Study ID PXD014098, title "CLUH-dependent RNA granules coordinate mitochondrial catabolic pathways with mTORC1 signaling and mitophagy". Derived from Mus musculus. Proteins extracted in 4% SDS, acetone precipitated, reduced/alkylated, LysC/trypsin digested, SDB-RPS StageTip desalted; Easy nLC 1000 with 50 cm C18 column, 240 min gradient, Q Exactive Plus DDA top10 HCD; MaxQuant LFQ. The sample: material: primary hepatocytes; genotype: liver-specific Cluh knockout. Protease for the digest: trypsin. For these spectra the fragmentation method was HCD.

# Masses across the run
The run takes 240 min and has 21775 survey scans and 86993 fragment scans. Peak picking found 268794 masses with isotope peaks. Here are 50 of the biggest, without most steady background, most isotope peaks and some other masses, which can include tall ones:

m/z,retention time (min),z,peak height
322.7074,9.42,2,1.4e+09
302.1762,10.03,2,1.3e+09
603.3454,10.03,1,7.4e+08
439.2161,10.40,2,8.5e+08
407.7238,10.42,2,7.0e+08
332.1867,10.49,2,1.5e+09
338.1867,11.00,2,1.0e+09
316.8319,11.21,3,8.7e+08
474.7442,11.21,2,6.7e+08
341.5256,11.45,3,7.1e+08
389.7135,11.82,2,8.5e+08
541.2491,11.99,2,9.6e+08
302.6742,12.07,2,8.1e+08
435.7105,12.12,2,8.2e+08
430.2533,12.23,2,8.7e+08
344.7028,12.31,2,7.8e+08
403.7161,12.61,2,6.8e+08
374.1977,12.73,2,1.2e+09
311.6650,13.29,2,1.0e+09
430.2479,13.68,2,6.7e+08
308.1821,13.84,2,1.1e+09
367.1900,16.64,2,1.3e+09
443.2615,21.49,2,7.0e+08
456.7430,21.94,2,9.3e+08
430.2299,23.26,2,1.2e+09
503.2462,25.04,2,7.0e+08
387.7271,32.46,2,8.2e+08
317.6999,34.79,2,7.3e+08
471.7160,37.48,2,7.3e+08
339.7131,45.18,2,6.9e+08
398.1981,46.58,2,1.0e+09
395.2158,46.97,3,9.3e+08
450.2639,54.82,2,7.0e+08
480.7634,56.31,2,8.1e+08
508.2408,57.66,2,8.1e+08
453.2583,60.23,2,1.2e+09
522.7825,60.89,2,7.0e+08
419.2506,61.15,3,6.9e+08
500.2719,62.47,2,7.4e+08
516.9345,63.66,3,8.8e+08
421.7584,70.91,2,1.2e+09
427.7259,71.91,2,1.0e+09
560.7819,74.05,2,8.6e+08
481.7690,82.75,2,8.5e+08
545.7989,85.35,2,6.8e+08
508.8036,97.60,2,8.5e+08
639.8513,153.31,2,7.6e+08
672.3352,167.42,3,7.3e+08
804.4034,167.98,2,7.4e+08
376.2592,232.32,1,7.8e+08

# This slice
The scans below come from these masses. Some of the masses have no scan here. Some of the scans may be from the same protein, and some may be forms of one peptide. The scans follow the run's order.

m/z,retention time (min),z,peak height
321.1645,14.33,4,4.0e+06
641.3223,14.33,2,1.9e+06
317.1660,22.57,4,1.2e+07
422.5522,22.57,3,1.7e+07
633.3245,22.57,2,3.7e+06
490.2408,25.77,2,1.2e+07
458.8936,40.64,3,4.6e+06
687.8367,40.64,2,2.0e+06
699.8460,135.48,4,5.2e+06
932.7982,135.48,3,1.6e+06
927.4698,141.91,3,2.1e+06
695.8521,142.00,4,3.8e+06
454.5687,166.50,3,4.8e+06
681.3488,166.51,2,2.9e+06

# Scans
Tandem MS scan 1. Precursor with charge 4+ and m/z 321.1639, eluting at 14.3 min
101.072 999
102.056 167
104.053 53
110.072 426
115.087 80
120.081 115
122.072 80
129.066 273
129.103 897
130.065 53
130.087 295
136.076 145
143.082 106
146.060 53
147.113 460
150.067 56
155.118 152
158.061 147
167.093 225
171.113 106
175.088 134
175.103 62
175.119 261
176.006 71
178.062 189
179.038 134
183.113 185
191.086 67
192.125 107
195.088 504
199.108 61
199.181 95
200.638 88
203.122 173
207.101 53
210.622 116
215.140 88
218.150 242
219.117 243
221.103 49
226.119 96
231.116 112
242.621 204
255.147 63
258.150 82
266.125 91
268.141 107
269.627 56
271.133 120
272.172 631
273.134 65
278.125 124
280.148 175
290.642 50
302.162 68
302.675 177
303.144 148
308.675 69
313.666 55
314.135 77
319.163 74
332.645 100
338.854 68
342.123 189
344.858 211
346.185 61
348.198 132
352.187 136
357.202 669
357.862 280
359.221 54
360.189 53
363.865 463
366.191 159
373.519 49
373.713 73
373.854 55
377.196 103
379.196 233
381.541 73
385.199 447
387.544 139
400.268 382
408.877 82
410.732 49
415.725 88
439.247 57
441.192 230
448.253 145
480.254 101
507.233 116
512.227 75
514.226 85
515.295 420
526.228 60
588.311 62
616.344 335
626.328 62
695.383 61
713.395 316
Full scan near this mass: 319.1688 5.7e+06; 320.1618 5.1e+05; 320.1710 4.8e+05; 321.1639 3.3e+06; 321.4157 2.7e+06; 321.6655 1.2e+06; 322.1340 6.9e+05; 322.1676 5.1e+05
Call: GAGHM(ox)VPTDKPR
Confidence in the match: very strong, 99%
Interpreted peaks: a2 = 101.07 | M immonium = 104.05 | H immonium = 110.07 | b2 = 129.07 | y1 = 175.12 | y3-NH3(2+) = 192.13 | y3(2+) = 200.64 | y2-NH3 = 255.15 | y4(2+) = 258.15 | AGH internal = 266.13 | y2 = 272.17 | y5(2+) = 308.68 | PTD internal = 314.14 | GHM(ox) internal = 342.12 | y6-H2O(2+) = 348.20 | y6(2+) = 357.20 | y9(3+) = 366.19 | y10(3+) = 385.20 | y3 = 400.27 | y11(3+) = 408.88 | GHM(ox)V internal = 441.19 | y8-CH4SO(2+) = 448.25 | y8(2+) = 480.25 | y4 = 515.30 | y5 = 616.34 | y6-H2O = 695.38 | y6 = 713.40

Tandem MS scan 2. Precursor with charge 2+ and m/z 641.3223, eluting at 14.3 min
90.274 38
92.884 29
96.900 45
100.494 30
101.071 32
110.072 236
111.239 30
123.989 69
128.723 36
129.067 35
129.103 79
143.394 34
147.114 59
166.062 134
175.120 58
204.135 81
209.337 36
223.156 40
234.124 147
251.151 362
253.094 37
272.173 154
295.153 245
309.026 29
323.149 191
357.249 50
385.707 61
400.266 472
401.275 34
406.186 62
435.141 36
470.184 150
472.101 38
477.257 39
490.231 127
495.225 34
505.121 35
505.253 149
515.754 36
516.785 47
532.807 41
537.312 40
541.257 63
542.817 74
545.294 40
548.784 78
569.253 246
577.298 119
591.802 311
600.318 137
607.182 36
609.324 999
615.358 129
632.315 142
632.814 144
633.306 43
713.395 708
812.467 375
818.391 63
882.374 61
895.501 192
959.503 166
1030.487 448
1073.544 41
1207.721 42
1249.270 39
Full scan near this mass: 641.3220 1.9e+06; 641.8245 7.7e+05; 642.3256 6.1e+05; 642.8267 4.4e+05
The same neutral mass as scan 1, in a different charge state and at about the same time. Recurring here: that scan's b2, y1, y2, y3 and y6.
Call: GAGHM(ox)VPTDKPR
Confidence in the match: very strong, 99%
Interpreted peaks: a2 = 101.07 | H immonium = 110.07 | b2 = 129.07 | y1 = 175.12 | y2 = 272.17 | a4 = 295.15 | b4 = 323.15 | y3 = 400.27 | b5-CH4SO = 406.19 | b5 = 470.18 | b6-CH4SO = 505.25 | y9-CH4SO(2+) = 516.79 | a6 = 541.26 | y10-CH4SO(2+) = 545.29 | y9(2+) = 548.78 | b6 = 569.25 | y10(2+) = 577.30 | p-CH4SO(2+) = 609.32 | p-H2O(2+) = 632.32 | p-NH3(2+) = 632.81 | y6 = 713.40 | y7 = 812.47 | b9 = 882.37 | y8-CH4SO = 895.50 | y8 = 959.50

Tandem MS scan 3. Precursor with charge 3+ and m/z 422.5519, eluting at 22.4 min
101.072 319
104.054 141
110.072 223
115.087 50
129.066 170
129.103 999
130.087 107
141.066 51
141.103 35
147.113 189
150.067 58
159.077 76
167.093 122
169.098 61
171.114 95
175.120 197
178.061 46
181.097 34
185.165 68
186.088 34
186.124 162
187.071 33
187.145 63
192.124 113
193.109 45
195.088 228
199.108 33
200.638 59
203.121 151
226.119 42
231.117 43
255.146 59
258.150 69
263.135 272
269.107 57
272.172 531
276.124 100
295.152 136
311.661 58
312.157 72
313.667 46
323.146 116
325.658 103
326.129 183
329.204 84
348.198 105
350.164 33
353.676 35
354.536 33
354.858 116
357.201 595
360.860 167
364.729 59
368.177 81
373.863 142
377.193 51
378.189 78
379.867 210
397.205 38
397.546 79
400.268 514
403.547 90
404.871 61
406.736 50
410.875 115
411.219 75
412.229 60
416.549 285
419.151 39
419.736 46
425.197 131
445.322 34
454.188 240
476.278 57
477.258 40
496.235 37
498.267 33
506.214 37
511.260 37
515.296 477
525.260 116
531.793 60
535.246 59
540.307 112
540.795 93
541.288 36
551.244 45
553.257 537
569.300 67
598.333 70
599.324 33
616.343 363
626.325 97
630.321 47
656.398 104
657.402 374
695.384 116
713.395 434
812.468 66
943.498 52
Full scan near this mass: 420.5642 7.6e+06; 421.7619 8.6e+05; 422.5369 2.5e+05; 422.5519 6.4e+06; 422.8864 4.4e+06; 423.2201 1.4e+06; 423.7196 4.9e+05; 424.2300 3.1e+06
Against scan 1, the neutral mass is about 15.99 Da lighter. Recurring here: that scan's y2, y3, y3(2+), y4, y4(2+), y5, y6 and y6(2+). Moved by the same mass, divided by the ion's charge: scan 1's y9(3+) to 360.86, y10(3+) to 379.87, y11(3+) to 403.55.
Call: GAGHMVPTDKPR
Confidence in the match: very strong, 99%
Interpreted peaks: a2 = 101.07 | M immonium = 104.05 | H immonium = 110.07 | b2 = 129.07 | GH-CO internal = 167.09 | PT-CO internal = 171.11 | y1 = 175.12 | PT-H2O internal = 181.10 | b3 = 186.09 | y3-NH3(2+) = 192.12 | GH internal = 195.09 | PT internal = 199.11 | y3(2+) = 200.64 | MV-CO internal = 203.12 | MV internal = 231.12 | y2-NH3 = 255.15 | y4(2+) = 258.15 | HM internal = 269.11 | y2 = 272.17 | a4 = 295.15 | b4 = 323.15 | b7(2+) = 325.66 | GHM internal = 326.13 | y6-H2O(2+) = 348.20 | y6(2+) = 357.20 | y9(3+) = 360.86 | HMV internal = 368.18 | y10(3+) = 379.87 | y3 = 400.27 | y11(3+) = 403.55 | y7(2+) = 406.74 | p-H2O(3+) = 416.55 | GHMV internal = 425.20 | b5 = 454.19 | y4-NH3 = 498.27 | y4 = 515.30 | a6 = 525.26 | b6-H2O = 535.25 | b6 = 553.26 | y10(2+) = 569.30 | y5-H2O = 598.33 | y5 = 616.34 | y6-H2O = 695.38 | y6 = 713.40 | y7 = 812.47 | y8 = 943.50

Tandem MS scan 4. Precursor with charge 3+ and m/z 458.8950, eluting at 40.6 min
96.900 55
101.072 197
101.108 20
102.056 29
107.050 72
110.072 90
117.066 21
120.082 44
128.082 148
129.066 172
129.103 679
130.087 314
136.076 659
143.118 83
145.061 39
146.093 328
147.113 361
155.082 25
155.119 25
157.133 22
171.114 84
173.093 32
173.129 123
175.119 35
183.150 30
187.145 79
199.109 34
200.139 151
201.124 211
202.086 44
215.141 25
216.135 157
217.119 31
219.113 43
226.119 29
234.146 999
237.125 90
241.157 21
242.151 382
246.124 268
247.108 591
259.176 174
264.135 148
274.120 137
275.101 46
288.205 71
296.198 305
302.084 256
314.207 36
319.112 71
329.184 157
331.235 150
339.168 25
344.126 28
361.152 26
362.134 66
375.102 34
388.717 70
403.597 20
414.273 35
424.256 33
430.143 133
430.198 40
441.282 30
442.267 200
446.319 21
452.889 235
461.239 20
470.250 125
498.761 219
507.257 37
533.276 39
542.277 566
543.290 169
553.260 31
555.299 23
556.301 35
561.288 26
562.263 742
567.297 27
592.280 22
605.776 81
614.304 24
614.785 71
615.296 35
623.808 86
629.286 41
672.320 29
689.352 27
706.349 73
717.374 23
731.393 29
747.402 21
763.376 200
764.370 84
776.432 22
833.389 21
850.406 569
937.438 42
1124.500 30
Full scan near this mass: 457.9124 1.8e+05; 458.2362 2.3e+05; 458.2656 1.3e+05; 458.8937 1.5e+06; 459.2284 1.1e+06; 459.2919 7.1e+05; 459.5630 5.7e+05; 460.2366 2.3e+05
Call: QYSGYLRASDSK
Confidence in the match: very strong, 99%
Interpreted peaks: a1 = 101.07 | K immonium = 101.11 | SG-CO internal = 117.07 | y1-H2O = 129.10 | y1-NH3 = 130.09 | Y immonium = 136.08 | SG internal = 145.06 | y1 = 147.11 | y2-H2O = 216.14 | y2-NH3 = 217.12 | y2 = 234.15 | a2 = 264.14 | b2-H2O = 274.12 | b2-NH3 = 275.10 | b3-H2O = 361.15 | b3-NH3 = 362.13 | y7(2+) = 388.72 | p-H2O(3+) = 452.89 | b8-H2O(2+) = 461.24 | y8(2+) = 470.25 | y9(2+) = 498.76 | y10-H2O(2+) = 533.28 | y10(2+) = 542.28 | b10-H2O(2+) = 562.26 | b11-H2O(2+) = 605.78 | b11(2+) = 614.79 | y11-NH3(2+) = 615.30 | y11(2+) = 623.81 | y7 = 776.43 | b10-NH3 = 1124.50

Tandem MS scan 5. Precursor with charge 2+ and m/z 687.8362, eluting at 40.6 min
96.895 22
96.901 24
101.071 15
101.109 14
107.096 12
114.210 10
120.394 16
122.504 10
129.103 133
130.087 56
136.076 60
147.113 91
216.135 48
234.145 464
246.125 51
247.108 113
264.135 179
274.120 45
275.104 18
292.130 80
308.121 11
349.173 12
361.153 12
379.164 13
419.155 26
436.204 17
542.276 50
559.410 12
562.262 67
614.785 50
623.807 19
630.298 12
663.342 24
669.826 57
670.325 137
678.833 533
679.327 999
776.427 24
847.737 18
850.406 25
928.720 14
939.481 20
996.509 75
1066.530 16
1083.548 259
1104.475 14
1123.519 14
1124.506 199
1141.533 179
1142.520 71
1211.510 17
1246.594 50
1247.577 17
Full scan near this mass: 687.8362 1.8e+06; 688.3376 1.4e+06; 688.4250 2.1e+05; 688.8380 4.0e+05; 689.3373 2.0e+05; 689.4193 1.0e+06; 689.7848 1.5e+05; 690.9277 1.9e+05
The same neutral mass as scan 4, at another charge and at about the same time. Shared peaks include scan 4's b11(2+), y1, y2, y7, y10(2+) and y11(2+).
Call: QYSGYLRASDSK
Confidence in the match: very strong, 99%
Interpreted peaks: a1 = 101.07 | K immonium = 101.11 | y1-H2O = 129.10 | y1-NH3 = 130.09 | Y immonium = 136.08 | y1 = 147.11 | y2-H2O = 216.14 | y2 = 234.15 | a2 = 264.14 | b2-H2O = 274.12 | b2-NH3 = 275.10 | b2 = 292.13 | y3 = 349.17 | b3-H2O = 361.15 | b3 = 379.16 | b4-NH3 = 419.16 | y4 = 436.20 | y10(2+) = 542.28 | b10-H2O(2+) = 562.26 | b11(2+) = 614.79 | y11(2+) = 623.81 | y6 = 663.34 | p-H2O(2+) = 678.83 | p-NH3(2+) = 679.33 | y7 = 776.43 | b8 = 939.48 | y9 = 996.51 | y10-NH3 = 1066.53 | y10 = 1083.55 | b10-H2O = 1123.52 | b10-NH3 = 1124.51 | b10 = 1141.53 | y11 = 1246.59

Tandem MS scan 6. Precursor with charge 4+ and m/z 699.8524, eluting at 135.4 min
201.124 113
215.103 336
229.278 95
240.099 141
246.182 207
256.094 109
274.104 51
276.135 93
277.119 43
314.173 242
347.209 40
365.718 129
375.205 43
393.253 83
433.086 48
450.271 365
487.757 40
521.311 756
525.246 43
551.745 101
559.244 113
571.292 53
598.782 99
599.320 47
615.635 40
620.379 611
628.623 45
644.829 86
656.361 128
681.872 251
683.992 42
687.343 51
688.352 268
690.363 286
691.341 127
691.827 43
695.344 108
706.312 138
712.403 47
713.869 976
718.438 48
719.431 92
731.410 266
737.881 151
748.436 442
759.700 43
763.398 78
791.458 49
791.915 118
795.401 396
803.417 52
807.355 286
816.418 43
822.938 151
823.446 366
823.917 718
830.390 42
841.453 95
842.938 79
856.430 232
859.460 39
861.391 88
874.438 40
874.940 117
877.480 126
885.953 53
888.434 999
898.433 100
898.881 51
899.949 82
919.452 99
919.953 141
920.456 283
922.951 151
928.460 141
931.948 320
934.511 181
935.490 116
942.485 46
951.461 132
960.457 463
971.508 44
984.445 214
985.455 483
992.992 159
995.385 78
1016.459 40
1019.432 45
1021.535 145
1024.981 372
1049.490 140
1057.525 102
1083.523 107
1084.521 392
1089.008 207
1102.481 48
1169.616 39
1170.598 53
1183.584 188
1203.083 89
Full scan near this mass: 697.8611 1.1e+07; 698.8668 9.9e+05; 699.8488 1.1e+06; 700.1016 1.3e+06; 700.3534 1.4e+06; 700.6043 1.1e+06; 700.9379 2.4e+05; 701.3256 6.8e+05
Call: M(ox)EVQRRPWLVDYGESGEQVAGFVK
Confidence in the match: very strong, 99%
Interpreted peaks: VD internal = 215.10 | y2 = 246.18 | GES-H2O internal = 256.09 | GES internal = 274.10 | AGF internal = 276.14 | VAGF internal = 375.21 | y3 = 393.25 | y4 = 450.27 | y5 = 521.31 | y6 = 620.38 | b10(2+) = 656.36 | p-H2O(4+) = 695.34 | b11(2+) = 713.87 | y7-NH3 = 731.41 | y7 = 748.44 | b12(2+) = 795.40 | b6 = 816.42 | b13(2+) = 823.92 | y8 = 877.48 | b14(2+) = 888.43 | b15-H2O(2+) = 922.95 | b15(2+) = 931.95 | y9 = 934.51 | b16-H2O(2+) = 951.46 | b16(2+) = 960.46 | b17-NH3(2+) = 1016.46 | y10 = 1021.54 | b17(2+) = 1024.98 | b18(2+) = 1089.01
Probably co-isolated: GFFELTFSHC(cam)R (2+, m/z 700.82): y4 = 559.24 | y5 = 706.31 | y6 = 807.36 | y8 = 1049.49

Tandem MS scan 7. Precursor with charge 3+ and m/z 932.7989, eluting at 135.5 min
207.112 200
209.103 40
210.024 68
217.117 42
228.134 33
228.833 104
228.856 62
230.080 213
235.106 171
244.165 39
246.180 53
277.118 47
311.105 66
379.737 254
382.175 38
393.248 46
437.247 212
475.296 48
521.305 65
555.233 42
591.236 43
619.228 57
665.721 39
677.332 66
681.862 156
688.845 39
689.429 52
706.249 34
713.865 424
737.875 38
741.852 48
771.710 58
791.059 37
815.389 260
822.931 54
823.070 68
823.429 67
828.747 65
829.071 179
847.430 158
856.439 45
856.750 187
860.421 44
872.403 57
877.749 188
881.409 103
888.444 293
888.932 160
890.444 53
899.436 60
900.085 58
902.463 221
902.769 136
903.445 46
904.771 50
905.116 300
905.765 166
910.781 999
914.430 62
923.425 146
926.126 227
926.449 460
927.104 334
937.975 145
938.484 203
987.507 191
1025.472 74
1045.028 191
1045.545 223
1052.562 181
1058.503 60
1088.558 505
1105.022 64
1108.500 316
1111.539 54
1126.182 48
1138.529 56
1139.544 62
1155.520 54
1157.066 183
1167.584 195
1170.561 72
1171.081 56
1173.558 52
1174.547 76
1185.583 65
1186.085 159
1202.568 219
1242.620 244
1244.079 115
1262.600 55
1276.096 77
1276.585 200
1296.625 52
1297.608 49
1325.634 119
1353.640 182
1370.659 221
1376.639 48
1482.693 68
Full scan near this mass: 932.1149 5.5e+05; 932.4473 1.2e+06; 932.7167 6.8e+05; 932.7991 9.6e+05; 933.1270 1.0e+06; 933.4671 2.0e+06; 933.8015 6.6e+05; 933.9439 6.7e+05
Same neutral mass as scan 6, in a different charge state and at about the same time. The peaks in common include that scan's b11(2+), y2, y3 and y5.
Call: M(ox)EVQRRPWLVDYGESGEQVAGFVK
Confidence in the match: strong, 90%
Interpreted peaks: y2 = 246.18 | y3 = 393.25 | y5 = 521.31 | b11(2+) = 713.87 | b13-NH3(2+) = 815.39 | b15-NH3(2+) = 923.43 | p-NH3(3+) = 927.10 | b19(2+) = 1138.53 | b21(2+) = 1202.57 | b22(2+) = 1276.10 | b23(2+) = 1325.63 | y13-NH3 = 1353.64 | y13 = 1370.66

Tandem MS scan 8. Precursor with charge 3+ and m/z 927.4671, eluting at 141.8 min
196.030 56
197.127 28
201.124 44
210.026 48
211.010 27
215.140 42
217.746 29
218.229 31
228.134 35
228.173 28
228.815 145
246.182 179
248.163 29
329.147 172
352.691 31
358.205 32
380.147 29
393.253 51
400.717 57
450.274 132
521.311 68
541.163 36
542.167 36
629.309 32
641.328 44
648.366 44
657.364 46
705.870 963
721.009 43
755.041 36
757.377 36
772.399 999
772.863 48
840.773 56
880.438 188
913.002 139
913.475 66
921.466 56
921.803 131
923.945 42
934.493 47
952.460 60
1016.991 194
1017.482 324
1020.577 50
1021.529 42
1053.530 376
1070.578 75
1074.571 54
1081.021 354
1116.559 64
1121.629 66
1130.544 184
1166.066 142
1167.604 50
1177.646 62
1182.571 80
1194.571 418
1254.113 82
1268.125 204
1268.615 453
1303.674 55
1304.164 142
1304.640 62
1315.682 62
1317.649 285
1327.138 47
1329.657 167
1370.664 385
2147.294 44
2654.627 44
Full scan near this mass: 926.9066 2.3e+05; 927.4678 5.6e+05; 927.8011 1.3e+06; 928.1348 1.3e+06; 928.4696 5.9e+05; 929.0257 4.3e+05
Compared with scan 7, this peptide measures about 16.00 Da lighter. Shared peaks include that scan's y2, y3, y5 and y13. Shifted by that mass, divided by the ion's charge: scan 7's b11(2+) to 705.87, b19(2+) to 1130.54, b21(2+) to 1194.57, b22(2+) to 1268.13, b23(2+) to 1317.65.
Call: MEVQRRPWLVDYGESGEQVAGFVK
Confidence in the match: very strong, 99%
Interpreted peaks: y3(2+) = 197.13 | VQ internal = 228.13 | y2-H2O = 228.17 | y2 = 246.18 | y3 = 393.25 | b6(2+) = 400.72 | y4 = 450.27 | y5 = 521.31 | b10(2+) = 648.37 | b11(2+) = 705.87 | y22(3+) = 840.77 | b14(2+) = 880.44 | p-H2O(3+) = 921.47 | p-NH3(3+) = 921.80 | b15(2+) = 923.95 | y9 = 934.49 | b16(2+) = 952.46 | b17(2+) = 1016.99 | y10 = 1021.53 | b18(2+) = 1081.02 | b19(2+) = 1130.54 | b20(2+) = 1166.07 | b21(2+) = 1194.57 | b22(2+) = 1268.13 | b23(2+) = 1317.65 | y13 = 1370.66

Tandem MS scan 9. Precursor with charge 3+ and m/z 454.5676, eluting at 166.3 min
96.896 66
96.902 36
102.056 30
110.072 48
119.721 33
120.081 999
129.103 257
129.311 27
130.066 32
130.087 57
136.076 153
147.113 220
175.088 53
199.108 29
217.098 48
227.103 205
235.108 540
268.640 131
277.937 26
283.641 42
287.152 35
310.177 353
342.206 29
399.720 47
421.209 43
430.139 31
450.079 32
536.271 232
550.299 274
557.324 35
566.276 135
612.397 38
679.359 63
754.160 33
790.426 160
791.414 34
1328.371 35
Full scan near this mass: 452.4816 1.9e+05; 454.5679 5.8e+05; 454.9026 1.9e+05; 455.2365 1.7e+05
Call: DFFRLFPEYK
Confidence in the match: very strong, 99%
Interpreted peaks: E immonium = 102.06 | F immonium = 120.08 | y1-H2O = 129.10 | y1-NH3 = 130.09 | Y immonium = 136.08 | y1 = 147.11 | PE-CO internal = 199.11 | PE internal = 227.10 | a2 = 235.11 | y4(2+) = 268.64 | b4(2+) = 283.64 | y2 = 310.18 | y3-H2O = 421.21 | y4 = 536.27 | y8(2+) = 550.30 | b4 = 566.28 | b5 = 679.36

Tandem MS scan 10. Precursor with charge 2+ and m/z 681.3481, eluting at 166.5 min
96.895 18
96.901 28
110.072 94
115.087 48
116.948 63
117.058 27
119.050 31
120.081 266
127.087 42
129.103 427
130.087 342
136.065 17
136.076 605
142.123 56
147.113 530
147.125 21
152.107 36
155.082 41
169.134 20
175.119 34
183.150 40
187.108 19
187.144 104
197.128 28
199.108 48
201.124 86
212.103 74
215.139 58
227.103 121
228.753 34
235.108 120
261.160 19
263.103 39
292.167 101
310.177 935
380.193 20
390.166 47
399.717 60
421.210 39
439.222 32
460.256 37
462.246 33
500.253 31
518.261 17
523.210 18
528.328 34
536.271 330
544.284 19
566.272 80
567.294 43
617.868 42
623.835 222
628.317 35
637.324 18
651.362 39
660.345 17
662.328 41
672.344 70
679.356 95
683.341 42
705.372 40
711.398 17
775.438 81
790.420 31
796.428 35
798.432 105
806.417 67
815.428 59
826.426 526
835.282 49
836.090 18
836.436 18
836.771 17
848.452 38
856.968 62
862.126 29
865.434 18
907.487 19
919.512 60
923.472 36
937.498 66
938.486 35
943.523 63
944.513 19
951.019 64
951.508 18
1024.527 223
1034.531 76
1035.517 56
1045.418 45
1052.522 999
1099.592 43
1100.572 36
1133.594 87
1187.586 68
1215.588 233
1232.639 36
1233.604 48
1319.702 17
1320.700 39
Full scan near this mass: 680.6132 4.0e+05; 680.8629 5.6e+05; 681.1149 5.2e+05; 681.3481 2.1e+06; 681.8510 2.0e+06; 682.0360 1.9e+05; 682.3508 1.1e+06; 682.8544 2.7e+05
Same neutral mass as scan 9, at another charge and at about the same time. Recurring here: scan 9's b4, b5, y1, y2 and y4.
Call: DFFRLFPEYK
Confidence in the match: very strong, 99%
Interpreted peaks: F immonium = 120.08 | y1-H2O = 129.10 | y1-NH3 = 130.09 | Y immonium = 136.08 | y1 = 147.11 | PE-CO internal = 199.11 | PE internal = 227.10 | a2 = 235.11 | LF internal = 261.16 | b2 = 263.10 | y2-H2O = 292.17 | y2 = 310.18 | PEY internal = 390.17 | y3-H2O = 421.21 | y3 = 439.22 | b7(2+) = 462.25 | y4-H2O = 518.26 | y4 = 536.27 | b4 = 566.27 | y9(2+) = 623.84 | a5 = 651.36 | b5-NH3 = 662.33 | p-H2O(2+) = 672.34 | b5 = 679.36 | y5 = 683.34 | y6 = 796.43 | a6 = 798.43 | b6 = 826.43 | b7 = 923.47 | a8 = 1024.53 | b8 = 1052.52 | y8 = 1099.59 | a9 = 1187.59 | b9 = 1215.59

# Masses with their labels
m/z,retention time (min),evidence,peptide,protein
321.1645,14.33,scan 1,GAGHM(ox)VPTDKPR,Ctsa
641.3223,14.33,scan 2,GAGHM(ox)VPTDKPR,Ctsa
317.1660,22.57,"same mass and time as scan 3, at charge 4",GAGHMVPTDKPR,Ctsa
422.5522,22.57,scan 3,GAGHMVPTDKPR,Ctsa
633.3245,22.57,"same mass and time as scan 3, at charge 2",GAGHMVPTDKPR,Ctsa
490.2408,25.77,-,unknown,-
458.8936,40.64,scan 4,QYSGYLRASDSK,Ctsa
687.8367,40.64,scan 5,QYSGYLRASDSK,Ctsa
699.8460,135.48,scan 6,M(ox)EVQRRPWLVDYGESGEQVAGFVK,Ctsa
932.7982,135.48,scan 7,M(ox)EVQRRPWLVDYGESGEQVAGFVK,Ctsa
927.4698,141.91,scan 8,MEVQRRPWLVDYGESGEQVAGFVK,Ctsa
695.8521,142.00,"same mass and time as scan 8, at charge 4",MEVQRRPWLVDYGESGEQVAGFVK,Ctsa
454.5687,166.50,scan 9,DFFRLFPEYK,Ctsa
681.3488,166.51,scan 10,DFFRLFPEYK,Ctsa

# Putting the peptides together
- Scans 1, 2, 3, 4, 5, 6, 7, 8, 9 and 10: 4 peptides of Lysosomal protective protein (Ctsa, P16675). These scans cover residues 44-55, 154-163, 413-436 and 448-459 of its 474 residues.